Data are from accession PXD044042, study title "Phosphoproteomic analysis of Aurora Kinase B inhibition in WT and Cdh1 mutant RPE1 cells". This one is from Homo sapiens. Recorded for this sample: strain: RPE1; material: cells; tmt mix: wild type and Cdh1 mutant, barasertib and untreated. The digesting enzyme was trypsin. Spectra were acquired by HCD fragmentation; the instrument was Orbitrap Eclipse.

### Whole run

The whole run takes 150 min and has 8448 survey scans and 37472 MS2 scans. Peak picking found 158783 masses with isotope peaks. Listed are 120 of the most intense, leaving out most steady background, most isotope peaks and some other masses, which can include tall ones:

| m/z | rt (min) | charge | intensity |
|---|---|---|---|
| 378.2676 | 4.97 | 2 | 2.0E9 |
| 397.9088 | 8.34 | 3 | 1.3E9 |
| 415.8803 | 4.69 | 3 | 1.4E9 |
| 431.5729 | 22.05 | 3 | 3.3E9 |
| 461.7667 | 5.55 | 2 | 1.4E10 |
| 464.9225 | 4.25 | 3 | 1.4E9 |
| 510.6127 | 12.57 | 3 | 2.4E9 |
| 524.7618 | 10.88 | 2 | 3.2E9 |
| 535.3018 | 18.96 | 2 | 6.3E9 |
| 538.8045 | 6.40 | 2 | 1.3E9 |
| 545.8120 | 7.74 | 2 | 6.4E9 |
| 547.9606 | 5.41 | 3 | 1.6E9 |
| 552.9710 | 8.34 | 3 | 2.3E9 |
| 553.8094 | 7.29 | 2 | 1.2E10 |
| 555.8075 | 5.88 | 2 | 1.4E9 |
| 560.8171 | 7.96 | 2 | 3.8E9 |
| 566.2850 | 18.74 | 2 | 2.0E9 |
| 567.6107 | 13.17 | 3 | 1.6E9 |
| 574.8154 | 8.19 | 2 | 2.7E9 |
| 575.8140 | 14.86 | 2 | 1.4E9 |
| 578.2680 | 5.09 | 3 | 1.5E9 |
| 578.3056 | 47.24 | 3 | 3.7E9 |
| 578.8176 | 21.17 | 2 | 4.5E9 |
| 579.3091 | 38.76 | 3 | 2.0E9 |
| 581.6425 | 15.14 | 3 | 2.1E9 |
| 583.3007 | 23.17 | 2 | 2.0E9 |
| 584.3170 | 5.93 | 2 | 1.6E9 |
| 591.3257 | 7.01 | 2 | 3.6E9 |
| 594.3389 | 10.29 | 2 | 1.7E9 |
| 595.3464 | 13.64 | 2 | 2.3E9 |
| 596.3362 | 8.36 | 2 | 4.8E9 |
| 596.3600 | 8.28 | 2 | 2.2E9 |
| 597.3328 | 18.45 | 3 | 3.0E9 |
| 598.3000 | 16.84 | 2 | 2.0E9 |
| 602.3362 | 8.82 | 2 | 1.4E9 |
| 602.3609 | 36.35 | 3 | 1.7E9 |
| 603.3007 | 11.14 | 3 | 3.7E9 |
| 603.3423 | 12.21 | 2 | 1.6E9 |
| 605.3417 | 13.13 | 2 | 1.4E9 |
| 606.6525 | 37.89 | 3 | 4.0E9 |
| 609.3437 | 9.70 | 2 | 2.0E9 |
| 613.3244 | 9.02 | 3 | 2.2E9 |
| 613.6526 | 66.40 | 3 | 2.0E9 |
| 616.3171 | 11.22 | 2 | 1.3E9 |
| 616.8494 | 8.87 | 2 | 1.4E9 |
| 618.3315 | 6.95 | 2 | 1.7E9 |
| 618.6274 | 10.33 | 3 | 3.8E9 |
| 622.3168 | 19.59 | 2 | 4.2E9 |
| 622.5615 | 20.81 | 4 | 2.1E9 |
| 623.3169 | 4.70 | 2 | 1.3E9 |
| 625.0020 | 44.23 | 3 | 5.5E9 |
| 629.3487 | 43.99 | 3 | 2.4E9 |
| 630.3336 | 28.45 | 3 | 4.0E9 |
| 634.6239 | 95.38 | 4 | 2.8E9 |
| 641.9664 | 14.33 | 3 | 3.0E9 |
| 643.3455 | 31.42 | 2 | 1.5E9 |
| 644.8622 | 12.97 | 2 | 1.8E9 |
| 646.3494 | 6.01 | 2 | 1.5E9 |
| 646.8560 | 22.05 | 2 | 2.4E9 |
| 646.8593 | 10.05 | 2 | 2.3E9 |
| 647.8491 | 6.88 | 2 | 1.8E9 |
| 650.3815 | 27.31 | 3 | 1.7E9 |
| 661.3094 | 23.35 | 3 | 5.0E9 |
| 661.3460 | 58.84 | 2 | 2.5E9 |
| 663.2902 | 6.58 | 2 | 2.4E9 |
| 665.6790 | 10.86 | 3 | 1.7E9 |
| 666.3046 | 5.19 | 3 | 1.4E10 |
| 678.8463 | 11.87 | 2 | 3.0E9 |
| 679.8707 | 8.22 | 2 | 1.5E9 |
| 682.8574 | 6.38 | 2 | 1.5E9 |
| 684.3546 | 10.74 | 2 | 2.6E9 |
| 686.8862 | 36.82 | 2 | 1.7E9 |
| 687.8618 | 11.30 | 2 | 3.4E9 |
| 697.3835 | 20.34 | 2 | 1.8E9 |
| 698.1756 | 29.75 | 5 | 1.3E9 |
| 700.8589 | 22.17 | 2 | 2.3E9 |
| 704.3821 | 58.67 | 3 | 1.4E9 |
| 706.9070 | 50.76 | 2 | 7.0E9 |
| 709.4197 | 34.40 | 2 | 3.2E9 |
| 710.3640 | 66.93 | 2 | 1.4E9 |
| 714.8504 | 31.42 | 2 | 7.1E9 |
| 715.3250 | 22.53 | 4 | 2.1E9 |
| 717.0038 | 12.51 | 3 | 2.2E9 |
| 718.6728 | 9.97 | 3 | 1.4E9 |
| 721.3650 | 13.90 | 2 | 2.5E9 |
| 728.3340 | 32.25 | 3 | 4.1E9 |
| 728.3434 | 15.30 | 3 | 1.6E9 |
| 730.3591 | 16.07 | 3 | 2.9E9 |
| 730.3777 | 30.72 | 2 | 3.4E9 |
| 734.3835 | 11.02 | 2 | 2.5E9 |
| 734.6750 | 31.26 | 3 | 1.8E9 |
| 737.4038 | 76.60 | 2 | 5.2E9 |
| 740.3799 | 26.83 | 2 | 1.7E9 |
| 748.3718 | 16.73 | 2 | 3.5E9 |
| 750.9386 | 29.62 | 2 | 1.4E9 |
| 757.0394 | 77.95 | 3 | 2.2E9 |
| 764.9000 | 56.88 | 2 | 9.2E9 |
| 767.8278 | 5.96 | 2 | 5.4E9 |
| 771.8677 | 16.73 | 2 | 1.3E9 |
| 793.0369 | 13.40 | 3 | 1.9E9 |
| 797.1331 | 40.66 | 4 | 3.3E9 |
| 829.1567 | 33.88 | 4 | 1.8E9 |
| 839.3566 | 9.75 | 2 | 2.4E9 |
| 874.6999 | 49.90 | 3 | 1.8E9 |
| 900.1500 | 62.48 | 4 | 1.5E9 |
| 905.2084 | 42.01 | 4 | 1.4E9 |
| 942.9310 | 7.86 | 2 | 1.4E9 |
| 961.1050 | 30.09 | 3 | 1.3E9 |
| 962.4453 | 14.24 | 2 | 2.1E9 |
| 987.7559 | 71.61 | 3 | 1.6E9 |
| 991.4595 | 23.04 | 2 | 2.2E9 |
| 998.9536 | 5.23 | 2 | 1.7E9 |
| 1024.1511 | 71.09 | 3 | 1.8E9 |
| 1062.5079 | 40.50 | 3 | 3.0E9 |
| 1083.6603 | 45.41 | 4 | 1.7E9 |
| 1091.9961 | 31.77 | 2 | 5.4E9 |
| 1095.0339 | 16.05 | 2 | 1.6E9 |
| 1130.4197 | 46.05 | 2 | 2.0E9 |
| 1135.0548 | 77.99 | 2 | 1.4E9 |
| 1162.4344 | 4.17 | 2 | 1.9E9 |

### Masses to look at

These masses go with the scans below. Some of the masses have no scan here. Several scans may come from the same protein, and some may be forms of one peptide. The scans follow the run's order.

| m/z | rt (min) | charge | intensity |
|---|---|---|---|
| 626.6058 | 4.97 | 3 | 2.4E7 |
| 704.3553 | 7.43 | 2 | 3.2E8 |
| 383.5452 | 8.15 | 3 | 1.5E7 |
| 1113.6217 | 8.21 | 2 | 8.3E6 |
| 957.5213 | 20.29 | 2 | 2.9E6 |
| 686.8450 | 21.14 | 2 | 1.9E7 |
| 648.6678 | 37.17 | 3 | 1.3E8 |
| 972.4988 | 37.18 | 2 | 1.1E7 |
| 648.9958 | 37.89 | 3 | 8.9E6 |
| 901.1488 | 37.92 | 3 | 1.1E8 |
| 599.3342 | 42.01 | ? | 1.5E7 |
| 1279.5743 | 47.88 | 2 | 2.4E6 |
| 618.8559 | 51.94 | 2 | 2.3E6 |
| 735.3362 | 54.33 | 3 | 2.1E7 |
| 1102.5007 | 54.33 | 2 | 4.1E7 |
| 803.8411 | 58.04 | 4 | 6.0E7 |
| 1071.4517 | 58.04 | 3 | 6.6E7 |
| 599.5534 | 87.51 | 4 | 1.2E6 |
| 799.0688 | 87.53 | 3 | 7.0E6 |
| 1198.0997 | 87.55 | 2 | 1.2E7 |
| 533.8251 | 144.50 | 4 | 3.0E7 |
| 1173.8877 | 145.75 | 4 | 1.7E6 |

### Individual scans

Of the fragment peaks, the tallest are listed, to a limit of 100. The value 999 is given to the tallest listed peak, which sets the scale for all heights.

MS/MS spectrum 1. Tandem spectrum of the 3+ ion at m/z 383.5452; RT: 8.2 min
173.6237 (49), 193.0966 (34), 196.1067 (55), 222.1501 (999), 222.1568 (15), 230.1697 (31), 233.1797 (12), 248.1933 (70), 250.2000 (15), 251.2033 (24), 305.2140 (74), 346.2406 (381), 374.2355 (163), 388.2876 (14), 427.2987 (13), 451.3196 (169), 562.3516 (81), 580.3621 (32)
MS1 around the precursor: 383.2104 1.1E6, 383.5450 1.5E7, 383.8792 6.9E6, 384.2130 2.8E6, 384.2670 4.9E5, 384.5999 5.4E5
Proposed sequence: unknown

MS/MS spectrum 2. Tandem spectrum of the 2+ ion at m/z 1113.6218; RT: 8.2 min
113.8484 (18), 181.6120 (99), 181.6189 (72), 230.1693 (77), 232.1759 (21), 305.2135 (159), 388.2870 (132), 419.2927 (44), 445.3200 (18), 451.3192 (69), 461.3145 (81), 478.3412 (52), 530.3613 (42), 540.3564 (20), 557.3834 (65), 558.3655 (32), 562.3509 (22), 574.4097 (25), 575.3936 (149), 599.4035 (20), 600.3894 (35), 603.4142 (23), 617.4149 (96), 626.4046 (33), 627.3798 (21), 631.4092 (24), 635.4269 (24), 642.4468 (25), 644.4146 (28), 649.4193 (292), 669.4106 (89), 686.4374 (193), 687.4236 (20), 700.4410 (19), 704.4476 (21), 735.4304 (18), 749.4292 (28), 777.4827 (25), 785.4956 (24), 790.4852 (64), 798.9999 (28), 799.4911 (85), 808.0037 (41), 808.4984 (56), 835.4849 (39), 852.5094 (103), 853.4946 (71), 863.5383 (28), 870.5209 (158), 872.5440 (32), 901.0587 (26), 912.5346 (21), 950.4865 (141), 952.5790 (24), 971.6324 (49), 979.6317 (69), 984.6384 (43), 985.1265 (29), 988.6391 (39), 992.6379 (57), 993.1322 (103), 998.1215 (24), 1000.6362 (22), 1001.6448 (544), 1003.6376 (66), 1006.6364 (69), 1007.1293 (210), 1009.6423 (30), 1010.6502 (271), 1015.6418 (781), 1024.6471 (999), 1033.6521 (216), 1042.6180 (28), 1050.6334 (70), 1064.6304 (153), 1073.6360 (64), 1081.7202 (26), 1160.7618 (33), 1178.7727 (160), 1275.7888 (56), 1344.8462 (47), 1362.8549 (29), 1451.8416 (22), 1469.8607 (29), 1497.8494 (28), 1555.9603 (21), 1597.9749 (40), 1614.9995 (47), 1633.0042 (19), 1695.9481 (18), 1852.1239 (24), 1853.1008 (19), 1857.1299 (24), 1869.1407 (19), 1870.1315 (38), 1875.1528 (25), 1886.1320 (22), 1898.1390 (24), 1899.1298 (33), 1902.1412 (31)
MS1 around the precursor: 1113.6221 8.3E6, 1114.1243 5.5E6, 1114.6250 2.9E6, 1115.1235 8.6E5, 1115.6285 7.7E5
Proposed sequence: (+304.21)-RRS(+79.97)PS(+79.97)PK(+304.21)PTK(+304.21) (probable, 95%)
From: RNA-binding protein with serine-rich domain 1 (RNPS1, Q15287)
Matched peaks: y3 at 649.4193; b3-98 at 686.4374; y5 at 1178.7727; whole tag at 305.2135; parent-98^2 at 1064.6304; b5-98 at 950.4865; b2 at 617.4149; b1 at 461.3145; y1 at 451.3192; y7-98 at 1344.8462; b2-17 at 600.3894; y5-18 at 1160.7618; y4 at 1081.7202; y3-18 at 631.4092; b2-18 at 599.4035

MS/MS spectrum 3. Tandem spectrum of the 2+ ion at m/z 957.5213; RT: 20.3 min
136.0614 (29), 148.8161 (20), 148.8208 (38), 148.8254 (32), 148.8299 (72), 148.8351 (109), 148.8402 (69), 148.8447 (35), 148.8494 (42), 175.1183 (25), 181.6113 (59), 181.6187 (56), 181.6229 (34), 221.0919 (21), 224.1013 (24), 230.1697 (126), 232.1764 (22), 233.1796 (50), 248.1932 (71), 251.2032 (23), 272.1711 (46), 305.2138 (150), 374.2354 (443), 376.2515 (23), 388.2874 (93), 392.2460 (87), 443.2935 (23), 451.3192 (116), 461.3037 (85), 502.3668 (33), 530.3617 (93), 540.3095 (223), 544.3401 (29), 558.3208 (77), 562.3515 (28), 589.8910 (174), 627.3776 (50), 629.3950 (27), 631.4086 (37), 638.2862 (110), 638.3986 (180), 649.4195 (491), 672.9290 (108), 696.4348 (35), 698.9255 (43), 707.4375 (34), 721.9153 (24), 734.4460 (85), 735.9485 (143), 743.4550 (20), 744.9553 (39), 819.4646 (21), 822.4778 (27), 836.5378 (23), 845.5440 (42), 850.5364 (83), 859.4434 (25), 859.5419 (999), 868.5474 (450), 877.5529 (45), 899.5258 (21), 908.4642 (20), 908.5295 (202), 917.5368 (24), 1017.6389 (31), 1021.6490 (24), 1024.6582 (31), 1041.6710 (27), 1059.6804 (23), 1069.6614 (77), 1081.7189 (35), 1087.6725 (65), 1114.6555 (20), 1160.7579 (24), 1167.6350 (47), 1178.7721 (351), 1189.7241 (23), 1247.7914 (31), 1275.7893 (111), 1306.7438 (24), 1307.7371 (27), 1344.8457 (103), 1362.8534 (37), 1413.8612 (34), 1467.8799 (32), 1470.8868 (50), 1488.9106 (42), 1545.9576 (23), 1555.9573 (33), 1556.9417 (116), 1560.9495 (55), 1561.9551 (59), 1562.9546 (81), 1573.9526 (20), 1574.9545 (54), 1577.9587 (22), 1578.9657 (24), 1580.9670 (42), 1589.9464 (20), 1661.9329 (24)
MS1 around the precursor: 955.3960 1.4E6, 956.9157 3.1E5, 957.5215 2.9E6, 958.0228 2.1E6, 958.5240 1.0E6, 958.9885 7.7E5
Compared with scan 2, the neutral mass is about 312.20 Da lighter. Recurring here: scan 2's y1, y3, y4 and y5.
Proposed sequence: (+304.21)-S(+79.97)PS(+79.97)PK(+304.21)PTK(+304.21) (confident, 99%)
From: RNA-binding protein with serine-rich domain 1 (RNPS1, Q15287)
Matched peaks: y3 at 649.4195; y5 at 1178.7721; parent-98^2 at 908.5295; y5^2 at 589.8910; whole tag at 305.2138; y1 at 451.3192; b3-98 at 638.2862; y7-98^2 at 672.9290; y7-98 at 1344.8457; b5-98 at 1167.6350; y3-18 at 631.4086; y4 at 1081.7189; y6-98 at 1247.7914; y5-18 at 1160.7579; y7^2 at 721.9153

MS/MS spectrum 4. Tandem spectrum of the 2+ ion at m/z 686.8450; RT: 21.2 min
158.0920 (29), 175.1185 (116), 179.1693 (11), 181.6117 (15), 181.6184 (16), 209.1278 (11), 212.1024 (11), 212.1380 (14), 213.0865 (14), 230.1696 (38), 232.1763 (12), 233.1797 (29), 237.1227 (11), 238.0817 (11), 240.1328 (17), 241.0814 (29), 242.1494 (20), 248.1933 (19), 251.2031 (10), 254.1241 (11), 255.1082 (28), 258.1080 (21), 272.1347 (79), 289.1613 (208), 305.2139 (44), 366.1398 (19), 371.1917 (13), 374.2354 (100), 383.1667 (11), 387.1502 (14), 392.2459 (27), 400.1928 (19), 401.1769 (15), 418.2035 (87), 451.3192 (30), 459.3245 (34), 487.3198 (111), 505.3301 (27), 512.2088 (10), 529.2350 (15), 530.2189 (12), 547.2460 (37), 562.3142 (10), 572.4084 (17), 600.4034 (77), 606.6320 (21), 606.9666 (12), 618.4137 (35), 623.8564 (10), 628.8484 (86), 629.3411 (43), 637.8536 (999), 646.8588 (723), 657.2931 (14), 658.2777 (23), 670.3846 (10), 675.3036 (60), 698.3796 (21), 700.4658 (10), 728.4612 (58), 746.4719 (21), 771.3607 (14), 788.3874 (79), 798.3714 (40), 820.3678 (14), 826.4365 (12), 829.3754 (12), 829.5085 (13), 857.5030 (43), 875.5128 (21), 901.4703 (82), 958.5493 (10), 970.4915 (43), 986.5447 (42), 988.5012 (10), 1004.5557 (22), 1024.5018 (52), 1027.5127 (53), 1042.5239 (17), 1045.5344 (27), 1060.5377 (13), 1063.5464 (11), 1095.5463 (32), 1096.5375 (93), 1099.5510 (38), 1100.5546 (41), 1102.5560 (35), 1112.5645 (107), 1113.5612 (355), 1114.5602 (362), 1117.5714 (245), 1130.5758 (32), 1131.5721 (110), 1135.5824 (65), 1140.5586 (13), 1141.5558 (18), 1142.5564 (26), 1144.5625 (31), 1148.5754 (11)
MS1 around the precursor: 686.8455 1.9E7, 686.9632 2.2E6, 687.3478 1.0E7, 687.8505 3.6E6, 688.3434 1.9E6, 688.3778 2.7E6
Proposed sequence: (+304.21)-S(+79.97)ILQEENR (confident, 99%)
From: Integrin alpha-4 (ITGA4, P13612)
Matched peaks: parent-98^2 at 637.8536; y2 at 289.1613; y1 at 175.1185; b2-98 at 487.3198; y3 at 418.2035; y7 at 901.4703; y2-17 at 272.1347; y6 at 788.3874; b3-98 at 600.4034; y5 at 675.3036; b4-98 at 728.4612; whole tag at 305.2139; b5-98 at 857.5030; b6-98 at 986.5447; y4 at 547.2460; y1-17 at 158.0920; y5-17 at 658.2777; b3 at 698.3796; y3-18 at 400.1928; y4-18 at 529.2350; y3-17 at 401.1769; y5-18 at 657.2931; QEE internal at 387.1502; y6-17 at 771.3607; LQE internal at 371.1917; b4 at 826.4365; y4-17 at 530.2189; a3 at 670.3846

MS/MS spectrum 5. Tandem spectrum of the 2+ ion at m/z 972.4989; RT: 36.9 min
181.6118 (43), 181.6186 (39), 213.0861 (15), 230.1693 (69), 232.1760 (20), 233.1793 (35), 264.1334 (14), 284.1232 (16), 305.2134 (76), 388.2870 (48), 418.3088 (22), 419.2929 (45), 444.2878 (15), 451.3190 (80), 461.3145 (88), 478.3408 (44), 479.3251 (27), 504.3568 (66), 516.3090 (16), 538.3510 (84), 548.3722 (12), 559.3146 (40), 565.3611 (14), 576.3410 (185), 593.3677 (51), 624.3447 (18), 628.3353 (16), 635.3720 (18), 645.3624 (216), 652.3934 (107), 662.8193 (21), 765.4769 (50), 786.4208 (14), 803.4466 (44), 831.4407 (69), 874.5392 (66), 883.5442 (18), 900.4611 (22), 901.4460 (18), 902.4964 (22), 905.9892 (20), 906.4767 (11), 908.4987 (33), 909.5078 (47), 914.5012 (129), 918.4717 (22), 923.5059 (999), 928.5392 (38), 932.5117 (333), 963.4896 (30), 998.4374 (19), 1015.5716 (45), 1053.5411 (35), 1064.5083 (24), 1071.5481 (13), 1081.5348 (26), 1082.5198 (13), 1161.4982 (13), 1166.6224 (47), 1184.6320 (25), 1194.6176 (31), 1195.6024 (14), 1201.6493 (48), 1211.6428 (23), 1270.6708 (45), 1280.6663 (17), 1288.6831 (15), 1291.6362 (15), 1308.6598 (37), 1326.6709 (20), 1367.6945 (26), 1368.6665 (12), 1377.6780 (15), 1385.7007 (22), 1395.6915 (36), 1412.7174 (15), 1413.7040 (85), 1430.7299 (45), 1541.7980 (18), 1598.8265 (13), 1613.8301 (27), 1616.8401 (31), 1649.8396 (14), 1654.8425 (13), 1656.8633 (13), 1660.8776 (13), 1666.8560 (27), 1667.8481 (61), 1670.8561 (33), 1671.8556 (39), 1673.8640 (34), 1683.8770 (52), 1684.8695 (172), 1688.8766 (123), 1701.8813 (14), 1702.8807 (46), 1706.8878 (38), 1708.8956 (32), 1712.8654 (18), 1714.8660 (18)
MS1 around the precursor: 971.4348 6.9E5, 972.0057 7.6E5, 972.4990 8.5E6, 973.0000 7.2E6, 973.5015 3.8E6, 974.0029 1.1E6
Proposed sequence: (+304.21)-RDS(+79.97)WSYINSK(+304.21) (confident, 99%)
From: Integrin alpha-4 (ITGA4, P13612)
Matched peaks: parent-98^2 at 923.5059; b3-98 at 645.3624; b2 at 576.3410; y3 at 652.3934; b1 at 461.3145; y2 at 538.3510; y1 at 451.3190; whole tag at 305.2134; b4-98 at 831.4407; y4 at 765.4769; y7 at 1201.6493; y8-98 at 1270.6708; y6 at 1015.5716; b2-17 at 559.3146; y5 at 928.5392; b8-98 at 1308.6598; b9-98 at 1395.6915; b7-98 at 1194.6176; parent-18^2 at 963.4896; b6-98 at 1081.5348; y7-17 at 1184.6320; y9-98 at 1385.7007; b5-98 at 918.4717; b5-18 at 998.4374; y3-17 at 635.3720; b6-18 at 1161.4982

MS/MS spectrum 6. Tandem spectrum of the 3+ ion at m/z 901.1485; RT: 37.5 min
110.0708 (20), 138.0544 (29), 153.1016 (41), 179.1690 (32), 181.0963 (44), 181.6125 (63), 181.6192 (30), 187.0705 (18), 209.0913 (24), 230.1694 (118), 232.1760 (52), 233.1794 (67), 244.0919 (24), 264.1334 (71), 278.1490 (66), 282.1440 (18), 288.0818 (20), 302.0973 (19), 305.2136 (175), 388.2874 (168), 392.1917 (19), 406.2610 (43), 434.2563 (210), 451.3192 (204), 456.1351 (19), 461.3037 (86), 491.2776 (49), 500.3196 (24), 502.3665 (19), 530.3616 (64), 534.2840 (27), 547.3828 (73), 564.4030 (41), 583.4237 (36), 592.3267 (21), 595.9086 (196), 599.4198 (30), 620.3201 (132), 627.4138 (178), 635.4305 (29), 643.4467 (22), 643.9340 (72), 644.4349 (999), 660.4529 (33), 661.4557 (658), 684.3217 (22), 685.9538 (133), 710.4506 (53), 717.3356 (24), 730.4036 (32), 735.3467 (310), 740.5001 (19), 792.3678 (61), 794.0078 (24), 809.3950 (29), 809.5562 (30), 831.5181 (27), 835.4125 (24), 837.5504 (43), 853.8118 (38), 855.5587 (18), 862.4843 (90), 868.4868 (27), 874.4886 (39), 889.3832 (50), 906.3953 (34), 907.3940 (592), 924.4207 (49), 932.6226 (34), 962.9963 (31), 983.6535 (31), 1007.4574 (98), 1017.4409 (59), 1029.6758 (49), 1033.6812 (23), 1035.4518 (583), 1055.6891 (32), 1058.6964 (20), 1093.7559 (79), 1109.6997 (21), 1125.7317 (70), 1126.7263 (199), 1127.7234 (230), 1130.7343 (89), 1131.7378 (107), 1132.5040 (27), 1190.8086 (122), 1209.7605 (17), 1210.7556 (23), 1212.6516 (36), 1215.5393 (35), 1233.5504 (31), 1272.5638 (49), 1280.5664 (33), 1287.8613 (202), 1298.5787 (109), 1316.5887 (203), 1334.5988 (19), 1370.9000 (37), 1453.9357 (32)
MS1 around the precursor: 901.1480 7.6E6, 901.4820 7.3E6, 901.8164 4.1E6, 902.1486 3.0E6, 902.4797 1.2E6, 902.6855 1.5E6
Proposed sequence: (+304.21)-EGEDGDQPTT(+79.97)PPK(+304.21)PLK(+304.21) (confident, 99%)
From: DNA ligase 1 (LIG1, P18858)
Matched peaks: y6^2 at 644.4349; y3 at 661.4557; b6 at 907.3940; b7 at 1035.4518; b4 at 735.3467; b1 at 434.2563; y1 at 451.3192; b10-98 at 1316.5887; y6 at 1287.8613; y5^2 at 595.9086; PPK(+304.21) internal at 627.4138; whole tag at 305.2136; y7-98^2 at 685.9538; b3 at 620.3201; y5 at 1190.8086; a7 at 1007.4574; y4 at 1093.7559; y4^2 at 547.3828; PK(+304.21) internal at 530.3616; b5 at 792.3678; b7-18 at 1017.4409; b6-18 at 889.3832; b2 at 491.2776; PPK(+304.21)PL internal at 837.5504; a1 at 406.2610; y2 at 564.4030; y7-98 at 1370.9000; b9-18 at 1215.5393; b9 at 1233.5504; parent-98^3 at 868.4868; b8 at 1132.5040; DQ internal at 244.0919; b4-18 at 717.3356; y3-18 at 643.4467; a3 at 592.3267; DGD internal at 288.0818; PK(+304.21)-28 internal at 502.3665; GED internal at 302.0973; PK(+304.21)PL internal at 740.5001; GE internal at 187.0705

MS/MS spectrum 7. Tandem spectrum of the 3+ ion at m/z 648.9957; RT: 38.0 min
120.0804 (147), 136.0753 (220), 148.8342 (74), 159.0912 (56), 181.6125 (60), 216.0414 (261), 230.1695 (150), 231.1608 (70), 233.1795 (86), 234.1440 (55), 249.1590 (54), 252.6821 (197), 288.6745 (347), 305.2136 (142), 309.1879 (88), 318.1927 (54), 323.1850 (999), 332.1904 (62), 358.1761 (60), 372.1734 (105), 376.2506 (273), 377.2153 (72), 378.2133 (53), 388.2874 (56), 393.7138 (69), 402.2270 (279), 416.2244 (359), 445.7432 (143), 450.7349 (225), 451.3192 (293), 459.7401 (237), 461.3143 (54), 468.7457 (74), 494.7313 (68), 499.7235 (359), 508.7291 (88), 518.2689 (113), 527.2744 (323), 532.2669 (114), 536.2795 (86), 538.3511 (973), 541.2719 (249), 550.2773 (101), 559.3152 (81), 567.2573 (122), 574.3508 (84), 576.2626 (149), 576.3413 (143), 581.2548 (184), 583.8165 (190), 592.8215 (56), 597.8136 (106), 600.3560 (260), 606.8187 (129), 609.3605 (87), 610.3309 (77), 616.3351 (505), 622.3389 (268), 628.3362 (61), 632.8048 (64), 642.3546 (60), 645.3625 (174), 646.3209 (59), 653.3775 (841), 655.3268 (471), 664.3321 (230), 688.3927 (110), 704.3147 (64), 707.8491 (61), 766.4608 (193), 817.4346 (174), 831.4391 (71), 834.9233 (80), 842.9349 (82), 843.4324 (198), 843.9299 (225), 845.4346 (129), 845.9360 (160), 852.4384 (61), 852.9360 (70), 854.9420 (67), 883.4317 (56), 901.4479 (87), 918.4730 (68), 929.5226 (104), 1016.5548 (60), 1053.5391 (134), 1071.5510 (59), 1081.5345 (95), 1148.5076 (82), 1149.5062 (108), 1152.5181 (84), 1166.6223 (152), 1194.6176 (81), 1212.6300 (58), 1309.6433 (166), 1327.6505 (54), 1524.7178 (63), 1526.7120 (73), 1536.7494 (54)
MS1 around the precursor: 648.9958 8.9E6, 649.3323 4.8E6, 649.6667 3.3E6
Proposed sequence: (+304.21)-RDS(+79.97)WSYINSK(+304.21) with an M+1 precursor (probable, 90%)
From: Integrin alpha-4 (ITGA4, P13612)
Matched peaks: b3-98^2 at 323.1850; y2 at 538.3511; b5-18^2 at 499.7235; b4-98^2 at 416.2244; b2^2 at 288.6745; y1 at 451.3192; b6-98^2 at 541.2719; b5-98^2 at 459.7401; imm(Y) at 136.0753; b6-18^2 at 581.2548; b3-98 at 645.3625; b2 at 576.3413; whole tag at 305.2136; b7-98^2 at 597.8136; b3^2 at 372.1734; b6-98 at 1081.5345; b5^2 at 508.7291; b2-17 at 559.3152; b7-98 at 1194.6176; b4-98 at 831.4391; b1^2 at 231.1608; b5-98 at 918.4730; y7-17^2 at 592.8215; imm(W) at 159.0912; b1 at 461.3143

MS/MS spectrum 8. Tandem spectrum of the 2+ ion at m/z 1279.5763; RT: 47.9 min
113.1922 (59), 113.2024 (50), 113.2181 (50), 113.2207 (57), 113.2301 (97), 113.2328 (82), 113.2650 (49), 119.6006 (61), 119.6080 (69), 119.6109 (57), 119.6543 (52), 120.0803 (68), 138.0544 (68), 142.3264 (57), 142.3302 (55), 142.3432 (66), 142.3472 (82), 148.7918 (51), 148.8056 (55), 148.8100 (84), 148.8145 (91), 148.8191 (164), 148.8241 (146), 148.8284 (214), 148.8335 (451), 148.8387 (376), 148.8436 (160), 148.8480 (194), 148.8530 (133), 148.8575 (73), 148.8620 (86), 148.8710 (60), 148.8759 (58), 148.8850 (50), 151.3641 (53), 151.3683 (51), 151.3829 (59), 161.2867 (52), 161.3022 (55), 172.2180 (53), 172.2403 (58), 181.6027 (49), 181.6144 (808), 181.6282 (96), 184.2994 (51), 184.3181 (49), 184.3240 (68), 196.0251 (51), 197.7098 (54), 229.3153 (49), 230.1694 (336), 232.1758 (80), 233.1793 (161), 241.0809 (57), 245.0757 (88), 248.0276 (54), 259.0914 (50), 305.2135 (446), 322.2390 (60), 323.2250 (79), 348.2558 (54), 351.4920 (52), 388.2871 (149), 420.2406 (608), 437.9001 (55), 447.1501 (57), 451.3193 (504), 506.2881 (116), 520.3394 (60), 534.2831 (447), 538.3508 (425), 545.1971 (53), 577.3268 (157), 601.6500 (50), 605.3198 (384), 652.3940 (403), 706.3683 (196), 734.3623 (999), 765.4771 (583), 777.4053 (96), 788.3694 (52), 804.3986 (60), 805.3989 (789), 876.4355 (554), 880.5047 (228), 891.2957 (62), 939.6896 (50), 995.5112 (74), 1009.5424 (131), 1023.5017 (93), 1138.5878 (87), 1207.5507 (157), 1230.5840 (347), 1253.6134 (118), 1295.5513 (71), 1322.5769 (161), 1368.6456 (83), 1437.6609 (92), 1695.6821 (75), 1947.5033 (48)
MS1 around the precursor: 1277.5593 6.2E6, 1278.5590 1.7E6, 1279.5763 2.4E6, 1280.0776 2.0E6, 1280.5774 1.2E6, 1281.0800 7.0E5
Proposed sequence: (+304.21)-DNAEAAFS(+79.97)DDEEDLNSK(+304.21) (confident, 99%)
From: Integrator complex subunit 3 (INTS3, Q68E01)
Matched peaks: b4 at 734.3623; b5 at 805.3989; b1 at 420.2406; y4 at 765.4771; b6 at 876.4355; y1 at 451.3193; b2 at 534.2831; whole tag at 305.2135; y2 at 538.3508; y3 at 652.3940; b3 at 605.3198; parent-98^2 at 1230.5840; y5 at 880.5047; a4 at 706.3683; b10-98 at 1322.5769; a3 at 577.3268; b9-98 at 1207.5507; y6 at 1009.5424; y8 at 1253.6134; a2 at 506.2881; a5 at 777.4053; b7 at 1023.5017; y10-98 at 1437.6609; DE internal at 245.0757; y7 at 1138.5878; y9 at 1368.6456; b13-98 at 1695.6821; a7 at 995.5112; imm(F) at 120.0803; y2-18 at 520.3394; EE-18 internal at 241.0809; b5-17 at 788.3694; EE internal at 259.0914

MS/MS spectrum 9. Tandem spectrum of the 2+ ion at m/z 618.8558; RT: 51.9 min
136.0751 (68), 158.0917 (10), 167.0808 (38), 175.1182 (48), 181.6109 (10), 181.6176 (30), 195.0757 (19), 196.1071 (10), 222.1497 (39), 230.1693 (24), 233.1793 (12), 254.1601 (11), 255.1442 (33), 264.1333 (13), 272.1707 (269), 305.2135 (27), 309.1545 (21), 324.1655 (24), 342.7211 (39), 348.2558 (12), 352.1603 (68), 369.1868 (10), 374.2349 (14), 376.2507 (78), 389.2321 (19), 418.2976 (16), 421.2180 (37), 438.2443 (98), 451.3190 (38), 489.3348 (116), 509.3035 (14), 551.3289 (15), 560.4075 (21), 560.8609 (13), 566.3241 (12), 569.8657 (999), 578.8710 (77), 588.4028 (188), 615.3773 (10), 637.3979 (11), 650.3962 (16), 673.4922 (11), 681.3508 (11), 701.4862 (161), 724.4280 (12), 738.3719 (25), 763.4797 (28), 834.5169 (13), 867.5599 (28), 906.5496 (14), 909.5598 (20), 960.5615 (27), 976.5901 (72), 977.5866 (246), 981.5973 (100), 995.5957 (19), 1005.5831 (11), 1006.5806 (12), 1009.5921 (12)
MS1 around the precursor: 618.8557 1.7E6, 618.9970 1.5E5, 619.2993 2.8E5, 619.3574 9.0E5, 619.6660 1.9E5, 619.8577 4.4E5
Proposed sequence: (+304.21)-ALVLPS(+79.97)PR (confident, 99%)
From: DNA ligase 1 (LIG1, P18858)
Matched peaks: parent-98^2 at 569.8657; y2 at 272.1707; b3 at 588.4028; b4 at 701.4862; b2 at 489.3348; y4-98 at 438.2443; b1 at 376.2507; y1 at 175.1182; y2-17 at 255.1442; b6-98 at 867.5599; y7-98 at 763.4797; whole tag at 305.2135; a3 at 560.4075; y6-98 at 650.3962; y5-98 at 551.3289; a1 at 348.2558; y2-18 at 254.1601; a4 at 673.4922; y1-17 at 158.0917

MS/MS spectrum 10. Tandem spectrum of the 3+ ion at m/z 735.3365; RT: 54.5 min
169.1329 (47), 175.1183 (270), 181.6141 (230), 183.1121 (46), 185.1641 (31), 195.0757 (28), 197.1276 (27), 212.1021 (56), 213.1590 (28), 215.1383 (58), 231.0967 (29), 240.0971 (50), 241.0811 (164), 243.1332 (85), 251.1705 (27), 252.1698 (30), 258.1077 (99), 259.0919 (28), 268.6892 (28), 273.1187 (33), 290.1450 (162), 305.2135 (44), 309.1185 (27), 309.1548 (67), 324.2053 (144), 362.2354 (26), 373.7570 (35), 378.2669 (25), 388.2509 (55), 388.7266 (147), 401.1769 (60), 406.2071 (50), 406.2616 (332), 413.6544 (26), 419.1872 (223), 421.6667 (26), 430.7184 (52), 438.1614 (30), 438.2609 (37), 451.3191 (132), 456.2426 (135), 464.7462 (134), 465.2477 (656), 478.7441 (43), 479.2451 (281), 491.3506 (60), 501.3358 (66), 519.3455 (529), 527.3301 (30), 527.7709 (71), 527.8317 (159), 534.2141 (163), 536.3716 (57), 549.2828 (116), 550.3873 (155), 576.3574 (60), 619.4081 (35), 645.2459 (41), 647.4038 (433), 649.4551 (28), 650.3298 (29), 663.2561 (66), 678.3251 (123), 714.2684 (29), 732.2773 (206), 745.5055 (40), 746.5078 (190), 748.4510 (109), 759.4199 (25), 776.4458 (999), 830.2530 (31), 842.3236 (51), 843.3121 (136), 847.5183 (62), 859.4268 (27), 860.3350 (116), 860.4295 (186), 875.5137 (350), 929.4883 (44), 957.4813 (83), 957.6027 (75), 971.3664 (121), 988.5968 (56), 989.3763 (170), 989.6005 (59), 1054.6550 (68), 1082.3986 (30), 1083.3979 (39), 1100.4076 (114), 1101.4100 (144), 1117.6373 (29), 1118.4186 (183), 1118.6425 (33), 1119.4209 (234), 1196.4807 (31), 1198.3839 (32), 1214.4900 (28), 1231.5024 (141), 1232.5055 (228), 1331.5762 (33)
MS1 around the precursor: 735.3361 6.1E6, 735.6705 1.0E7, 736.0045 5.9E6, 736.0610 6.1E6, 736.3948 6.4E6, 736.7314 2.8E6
Proposed sequence: (+304.21)-TIQEVLEEQS(+79.97)EDEDR (confident, 99%)
From: DNA ligase 1 (LIG1, P18858)
Matched peaks: b4 at 776.4458; b2 at 519.3455; b3 at 647.4038; b5 at 875.5137; b1 at 406.2616; y1 at 175.1183; y9-98 iso1 at 1119.4209; y3 at 419.1872; y6-98 at 732.2773; y9-98 at 1118.4186; y8-98 at 989.3763; EE-18 internal at 241.0811; y4 at 534.2141; y2 at 290.1450; y10-98 at 1231.5024; y7-98 at 860.3350; a4 at 748.4510; QE internal at 258.1077; LE internal at 243.1332; y5 at 663.2561; b2-18 at 501.3358; a5 at 847.5183; y3-18 at 401.1769; a2 at 491.3506; b6 iso1 at 989.6005; LE-28 internal at 215.1383; b6 at 988.5968; QE-18 internal at 240.0971; whole tag at 305.2135; y5-18 at 645.2459; a3 at 619.4081; y2-17 at 273.1187; b7 iso1 at 1118.6425; y9-18 at 1198.3839; y6 at 830.2530; VL-28 internal at 185.1641; EE-28 internal at 231.0967; b7 at 1117.6373; EE internal at 259.0919; VL internal at 213.1590; b4-17 at 759.4199; a1 at 378.2669

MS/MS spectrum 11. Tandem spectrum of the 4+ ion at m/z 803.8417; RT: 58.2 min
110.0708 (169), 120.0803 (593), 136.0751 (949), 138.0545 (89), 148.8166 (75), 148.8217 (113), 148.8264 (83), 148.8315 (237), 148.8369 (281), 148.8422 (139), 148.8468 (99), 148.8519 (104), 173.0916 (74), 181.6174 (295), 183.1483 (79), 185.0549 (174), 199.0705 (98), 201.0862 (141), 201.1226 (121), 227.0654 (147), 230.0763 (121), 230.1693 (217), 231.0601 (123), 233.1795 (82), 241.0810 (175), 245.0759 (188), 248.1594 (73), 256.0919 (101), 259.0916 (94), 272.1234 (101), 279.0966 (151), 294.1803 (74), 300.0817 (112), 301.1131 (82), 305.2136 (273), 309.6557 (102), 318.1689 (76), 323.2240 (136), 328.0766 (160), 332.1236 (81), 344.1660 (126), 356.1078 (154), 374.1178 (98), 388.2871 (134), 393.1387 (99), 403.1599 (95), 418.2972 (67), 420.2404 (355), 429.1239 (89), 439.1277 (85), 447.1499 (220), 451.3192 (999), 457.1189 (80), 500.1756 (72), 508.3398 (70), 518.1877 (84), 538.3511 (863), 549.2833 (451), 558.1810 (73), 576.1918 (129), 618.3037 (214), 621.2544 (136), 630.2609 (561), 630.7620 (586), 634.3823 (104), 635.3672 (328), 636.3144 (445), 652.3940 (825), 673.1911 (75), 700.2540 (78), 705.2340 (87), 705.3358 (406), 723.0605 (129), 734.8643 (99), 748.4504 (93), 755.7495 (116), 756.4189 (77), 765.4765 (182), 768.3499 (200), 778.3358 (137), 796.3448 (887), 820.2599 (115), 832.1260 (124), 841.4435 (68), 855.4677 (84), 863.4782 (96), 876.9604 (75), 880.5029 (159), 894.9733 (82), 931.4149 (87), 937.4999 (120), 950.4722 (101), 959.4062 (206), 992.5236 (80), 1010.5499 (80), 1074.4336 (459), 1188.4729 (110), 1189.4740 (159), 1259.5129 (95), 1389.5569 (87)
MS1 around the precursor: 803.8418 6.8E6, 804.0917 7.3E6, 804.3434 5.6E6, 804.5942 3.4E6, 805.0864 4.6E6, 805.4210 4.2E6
Compared with scan 8, the neutral mass is about 654.20 Da heavier. The peaks in common include scan 8's b1, y1, y2, y3, y4 and y5. Shifted by that mass: that scan's b2 to 1188.4729 (b7 here), b3 to 1259.5129 (b8 here).
Proposed sequence: (+304.21)-DESC(+57.02)YDNAEAAFS(+79.97)DDEEDLNSK(+304.21) (confident, 99%)
From: Integrator complex subunit 3 (INTS3, Q68E01)
Matched peaks: y1 at 451.3192; imm(Y) at 136.0751; b4 at 796.3448; y2 at 538.3511; y3 at 652.3940; imm(F) at 120.0803; b6 at 1074.4336; b2 at 549.2833; b3 at 636.3144; b1 at 420.2404; y3-17 at 635.3672; whole tag at 305.2136; b3-18 at 618.3037; b5 at 959.4062; a4 at 768.3499; DE internal at 245.0759; y4 at 765.4765; EE-18 internal at 241.0810; b7 iso1 at 1189.4740; y5 at 880.5029; DEE-18 internal at 356.1078; YD internal at 279.0966; DE-18 internal at 227.0654; AE internal at 201.0862; b4-18 at 778.3358; DD internal at 231.0601; DN internal at 230.0763; b7 at 1188.4729; y3-18 at 634.3823; AEA internal at 272.1234; YDN internal at 393.1387; DEE internal at 374.1178; y5-17 at 863.4782; b8 at 1259.5129; EE internal at 259.0916; y4-17 at 748.4504; a5 at 931.4149; C(+57.02)YD internal at 439.1277; DNA internal at 301.1131; y6-17 at 992.5236; AE-28 internal at 173.0916

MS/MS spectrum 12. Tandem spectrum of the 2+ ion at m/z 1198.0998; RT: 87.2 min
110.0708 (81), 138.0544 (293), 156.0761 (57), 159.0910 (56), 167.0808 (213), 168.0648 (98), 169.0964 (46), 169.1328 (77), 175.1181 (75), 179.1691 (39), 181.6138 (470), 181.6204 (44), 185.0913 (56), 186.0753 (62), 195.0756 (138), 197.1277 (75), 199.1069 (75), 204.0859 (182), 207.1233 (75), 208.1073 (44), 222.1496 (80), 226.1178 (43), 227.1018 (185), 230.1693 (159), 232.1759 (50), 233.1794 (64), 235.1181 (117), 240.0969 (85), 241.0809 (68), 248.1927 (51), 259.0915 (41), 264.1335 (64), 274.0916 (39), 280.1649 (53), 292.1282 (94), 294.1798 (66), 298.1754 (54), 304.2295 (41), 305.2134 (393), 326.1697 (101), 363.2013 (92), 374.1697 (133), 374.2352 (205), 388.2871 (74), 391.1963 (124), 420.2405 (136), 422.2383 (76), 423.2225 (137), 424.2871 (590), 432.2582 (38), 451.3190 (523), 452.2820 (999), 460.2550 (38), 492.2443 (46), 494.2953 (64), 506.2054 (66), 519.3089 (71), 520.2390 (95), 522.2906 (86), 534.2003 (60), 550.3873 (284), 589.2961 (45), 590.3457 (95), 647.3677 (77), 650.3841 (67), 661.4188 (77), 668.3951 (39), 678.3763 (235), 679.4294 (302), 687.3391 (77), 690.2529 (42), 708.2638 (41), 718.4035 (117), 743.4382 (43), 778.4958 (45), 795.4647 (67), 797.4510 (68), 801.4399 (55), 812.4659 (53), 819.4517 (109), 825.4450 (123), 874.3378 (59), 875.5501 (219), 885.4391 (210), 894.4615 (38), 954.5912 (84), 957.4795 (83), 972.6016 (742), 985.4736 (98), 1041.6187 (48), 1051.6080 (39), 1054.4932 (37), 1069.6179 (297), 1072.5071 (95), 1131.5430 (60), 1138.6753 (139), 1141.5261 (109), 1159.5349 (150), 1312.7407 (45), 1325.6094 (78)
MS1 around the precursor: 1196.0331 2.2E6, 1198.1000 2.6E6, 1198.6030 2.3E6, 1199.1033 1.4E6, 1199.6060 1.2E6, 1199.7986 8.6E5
Proposed sequence: (+304.21)-FPEFC(+57.02)SSPS(+79.97)PPVEVK(+304.21) (confident, 99%)
From: Integrator complex subunit 3 (INTS3, Q68E01)
Matched peaks: b1 at 452.2820; y6 at 972.6016; a1 at 424.2871; y1 at 451.3190; whole tag at 305.2134; y3 at 679.4294; y2 at 550.3873; b3 at 678.3763; y5 at 875.5501; SP-18 internal at 167.0808; PE internal at 227.1018; b7 at 1159.5349; y8-98 at 1138.6753; PPVE internal at 423.2225; PEF internal at 374.1697; b4 at 825.4450; b7-18 at 1141.5261; PVE internal at 326.1697; b5 at 985.4736; b6 at 1072.5071; PPVEV internal at 522.2906; y6-18 at 954.5912; a5 at 957.4795; b9-98 at 1325.6094; PV-28 internal at 169.1328; y3-18 at 661.4188; PV internal at 197.1277; PE-28 internal at 199.1069; a4 at 797.4510; a3 at 650.3841; PPV internal at 294.1798; PEFC(+57.02) internal at 534.2003; a7 at 1131.5430; SP internal at 185.0913; y7-98 at 1041.6187; y4 at 778.4958; y10-98 at 1312.7407; PEFC(+57.02)SS internal at 708.2638; b6-18 at 1054.4932

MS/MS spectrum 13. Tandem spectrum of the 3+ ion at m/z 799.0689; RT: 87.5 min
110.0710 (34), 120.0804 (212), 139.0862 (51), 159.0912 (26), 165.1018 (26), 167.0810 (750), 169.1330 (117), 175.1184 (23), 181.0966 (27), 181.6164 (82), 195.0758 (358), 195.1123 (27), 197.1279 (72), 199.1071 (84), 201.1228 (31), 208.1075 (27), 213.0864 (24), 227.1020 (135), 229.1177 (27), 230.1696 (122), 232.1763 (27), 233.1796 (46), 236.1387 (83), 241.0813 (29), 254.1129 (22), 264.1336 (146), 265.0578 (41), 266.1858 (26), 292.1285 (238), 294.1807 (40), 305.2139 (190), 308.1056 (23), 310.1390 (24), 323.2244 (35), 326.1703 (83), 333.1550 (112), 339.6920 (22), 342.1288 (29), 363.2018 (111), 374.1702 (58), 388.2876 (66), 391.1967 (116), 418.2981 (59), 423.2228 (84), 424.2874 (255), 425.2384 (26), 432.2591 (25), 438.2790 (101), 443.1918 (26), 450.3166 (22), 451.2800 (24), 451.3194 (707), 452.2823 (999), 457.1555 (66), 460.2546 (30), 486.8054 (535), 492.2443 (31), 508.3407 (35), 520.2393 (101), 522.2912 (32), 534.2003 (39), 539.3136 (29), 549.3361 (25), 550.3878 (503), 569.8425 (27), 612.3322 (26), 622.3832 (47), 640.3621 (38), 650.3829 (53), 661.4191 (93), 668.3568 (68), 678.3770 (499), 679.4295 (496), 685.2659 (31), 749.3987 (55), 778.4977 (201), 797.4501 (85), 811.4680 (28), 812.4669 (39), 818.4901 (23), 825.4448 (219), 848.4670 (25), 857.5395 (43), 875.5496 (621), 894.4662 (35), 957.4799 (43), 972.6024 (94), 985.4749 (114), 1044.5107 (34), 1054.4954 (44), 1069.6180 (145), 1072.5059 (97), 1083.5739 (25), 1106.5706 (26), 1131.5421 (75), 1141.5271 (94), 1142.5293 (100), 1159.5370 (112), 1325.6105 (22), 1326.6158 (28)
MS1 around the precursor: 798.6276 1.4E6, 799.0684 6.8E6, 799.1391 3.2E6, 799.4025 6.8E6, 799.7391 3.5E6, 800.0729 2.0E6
The same neutral mass as scan 12, in a different charge state and at about the same time. The peaks in common include that scan's b6, b7, y1, y2, y3, y4, y5 and y6.
Proposed sequence: (+304.21)-FPEFC(+57.02)SSPS(+79.97)PPVEVK(+304.21) (confident, 98%)
From: Integrator complex subunit 3 (INTS3, Q68E01)
Matched peaks: b1 at 452.2823; y1 at 451.3194; y5 at 875.5496; y6^2 at 486.8054; y2 at 550.3878; b3 at 678.3770; y3 at 679.4295; a1 at 424.2874; b4 at 825.4448; imm(F) at 120.0804; y4 at 778.4977; whole tag at 305.2139; PE internal at 227.1020; PV-28 internal at 169.1330; b5 at 985.4749; b7 at 1159.5370; y5^2 at 438.2790; b7-18 iso1 at 1142.5293; b6 at 1072.5059; b7-18 at 1141.5271; y6 at 972.6024; y3-18 at 661.4191; a4 at 797.4501; PPVE internal at 423.2228; PE-28 internal at 199.1071; PVE internal at 326.1703; a7 at 1131.5421; PV internal at 197.1279; PEF internal at 374.1702; a3 at 650.3829; b6-18 at 1054.4954; a5 at 957.4799; y5-18 at 857.5395; PS(+79.97) internal at 265.0578; PPV internal at 294.1807; PEFC(+57.02) internal at 534.2003; a6 at 1044.5107; PPVEV internal at 522.2912; VE-28 internal at 201.1228; b9-98 iso1 at 1326.6158; PP internal at 195.1123; VE internal at 229.1177; y8-98^2 at 569.8425; PVEV internal at 425.2384; b2 at 549.3361; FC(+57.02) internal at 308.1056; b9-98 at 1325.6105

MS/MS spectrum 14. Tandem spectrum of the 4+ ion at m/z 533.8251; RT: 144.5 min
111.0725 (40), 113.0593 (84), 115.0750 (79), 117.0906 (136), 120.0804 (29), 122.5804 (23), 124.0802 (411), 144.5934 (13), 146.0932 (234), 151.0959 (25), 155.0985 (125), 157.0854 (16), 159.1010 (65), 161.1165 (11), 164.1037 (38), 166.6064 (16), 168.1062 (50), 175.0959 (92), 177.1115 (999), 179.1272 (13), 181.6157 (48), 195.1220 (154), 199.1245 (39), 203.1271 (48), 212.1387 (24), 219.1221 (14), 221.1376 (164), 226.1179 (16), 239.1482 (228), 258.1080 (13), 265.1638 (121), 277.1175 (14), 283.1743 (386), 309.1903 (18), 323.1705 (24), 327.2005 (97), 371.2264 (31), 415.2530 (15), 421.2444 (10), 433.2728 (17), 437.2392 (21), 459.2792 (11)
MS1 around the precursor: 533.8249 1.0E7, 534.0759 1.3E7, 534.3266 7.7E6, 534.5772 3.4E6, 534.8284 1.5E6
Proposed sequence: unknown

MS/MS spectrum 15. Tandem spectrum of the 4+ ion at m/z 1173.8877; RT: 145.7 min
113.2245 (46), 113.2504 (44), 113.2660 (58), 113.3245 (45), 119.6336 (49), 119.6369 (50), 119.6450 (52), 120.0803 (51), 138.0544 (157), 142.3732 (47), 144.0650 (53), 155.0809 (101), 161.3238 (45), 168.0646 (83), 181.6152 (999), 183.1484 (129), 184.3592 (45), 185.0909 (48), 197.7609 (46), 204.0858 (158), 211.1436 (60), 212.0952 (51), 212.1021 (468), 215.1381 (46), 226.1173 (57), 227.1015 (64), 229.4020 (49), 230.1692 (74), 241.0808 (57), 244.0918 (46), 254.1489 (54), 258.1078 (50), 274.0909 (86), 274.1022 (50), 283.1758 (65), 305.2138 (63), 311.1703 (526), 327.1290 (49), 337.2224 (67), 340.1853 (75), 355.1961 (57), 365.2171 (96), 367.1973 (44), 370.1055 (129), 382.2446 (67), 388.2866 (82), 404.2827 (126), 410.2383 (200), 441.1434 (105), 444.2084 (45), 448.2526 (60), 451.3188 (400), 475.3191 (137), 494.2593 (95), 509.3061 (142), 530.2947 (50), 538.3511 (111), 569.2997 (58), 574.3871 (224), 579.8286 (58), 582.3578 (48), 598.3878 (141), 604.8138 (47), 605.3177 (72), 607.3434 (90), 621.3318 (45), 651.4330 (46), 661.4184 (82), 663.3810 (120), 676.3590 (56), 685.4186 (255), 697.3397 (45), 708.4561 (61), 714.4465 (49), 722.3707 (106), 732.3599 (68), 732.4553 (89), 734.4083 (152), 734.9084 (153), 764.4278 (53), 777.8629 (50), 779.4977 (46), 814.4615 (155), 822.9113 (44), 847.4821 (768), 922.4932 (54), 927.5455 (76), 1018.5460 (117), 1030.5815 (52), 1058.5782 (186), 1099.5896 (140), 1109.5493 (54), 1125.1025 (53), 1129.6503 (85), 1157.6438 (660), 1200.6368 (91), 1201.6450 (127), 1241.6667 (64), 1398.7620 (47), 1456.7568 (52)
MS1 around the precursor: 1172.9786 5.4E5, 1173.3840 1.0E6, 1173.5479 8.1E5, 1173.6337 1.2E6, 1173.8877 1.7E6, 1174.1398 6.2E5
Proposed sequence: unassigned

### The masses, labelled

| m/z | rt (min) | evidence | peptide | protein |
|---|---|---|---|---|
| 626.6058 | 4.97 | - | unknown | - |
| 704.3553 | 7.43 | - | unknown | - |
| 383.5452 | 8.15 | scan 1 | unknown | - |
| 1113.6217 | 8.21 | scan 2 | (+304.21)-RRS(+79.97)PS(+79.97)PK(+304.21)PTK(+304.21) | RNPS1 |
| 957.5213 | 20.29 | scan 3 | (+304.21)-S(+79.97)PS(+79.97)PK(+304.21)PTK(+304.21) | RNPS1 |
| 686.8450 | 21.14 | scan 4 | (+304.21)-S(+79.97)ILQEENR | ITGA4 |
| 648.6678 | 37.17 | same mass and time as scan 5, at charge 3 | (+304.21)-RDS(+79.97)WSYINSK(+304.21) | ITGA4 |
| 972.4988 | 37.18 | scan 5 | (+304.21)-RDS(+79.97)WSYINSK(+304.21) | ITGA4 |
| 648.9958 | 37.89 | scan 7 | (+304.21)-RDS(+79.97)WSYINSK(+304.21) with an M+1 precursor | ITGA4 |
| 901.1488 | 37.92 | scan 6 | (+304.21)-EGEDGDQPTT(+79.97)PPK(+304.21)PLK(+304.21) | LIG1 |
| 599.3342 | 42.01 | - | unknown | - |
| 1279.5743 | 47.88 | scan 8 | (+304.21)-DNAEAAFS(+79.97)DDEEDLNSK(+304.21) | INTS3 |
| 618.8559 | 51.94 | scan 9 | (+304.21)-ALVLPS(+79.97)PR | LIG1 |
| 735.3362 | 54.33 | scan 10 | (+304.21)-TIQEVLEEQS(+79.97)EDEDR | LIG1 |
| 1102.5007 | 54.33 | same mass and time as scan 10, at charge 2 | (+304.21)-TIQEVLEEQS(+79.97)EDEDR | LIG1 |
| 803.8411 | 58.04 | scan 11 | (+304.21)-DESC(+57.02)YDNAEAAFS(+79.97)DDEEDLNSK(+304.21) | INTS3 |
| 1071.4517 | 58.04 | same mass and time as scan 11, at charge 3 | (+304.21)-DESC(+57.02)YDNAEAAFS(+79.97)DDEEDLNSK(+304.21) | INTS3 |
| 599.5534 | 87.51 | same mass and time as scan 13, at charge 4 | (+304.21)-FPEFC(+57.02)SSPS(+79.97)PPVEVK(+304.21) | INTS3 |
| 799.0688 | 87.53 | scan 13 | (+304.21)-FPEFC(+57.02)SSPS(+79.97)PPVEVK(+304.21) | INTS3 |
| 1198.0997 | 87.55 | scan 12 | (+304.21)-FPEFC(+57.02)SSPS(+79.97)PPVEVK(+304.21) | INTS3 |
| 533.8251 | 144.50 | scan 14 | unknown | - |
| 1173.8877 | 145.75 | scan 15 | unknown | - |

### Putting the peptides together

- Scans 2 and 3: 2 peptides of RNA-binding protein with serine-rich domain 1 (RNPS1, Q15287). These scans cover residues 153-162 of its 305 residues.
- Scans 4, 5 and 7: 2 peptides of Integrin alpha-4 (ITGA4, P13612). These scans cover residues 1011-1028 of its 1032 residues.
- Scans 6, 9 and 10: 3 peptides of DNA ligase 1 (LIG1, P18858). These scans cover residues 132-146, 174-189 and 814-821 of its 919 residues.
- Scans 8, 11, 12 and 13: 3 peptides of Integrator complex subunit 3 (INTS3, Q68E01). These scans cover residues 494-508 and 525-546 of its 1043 residues.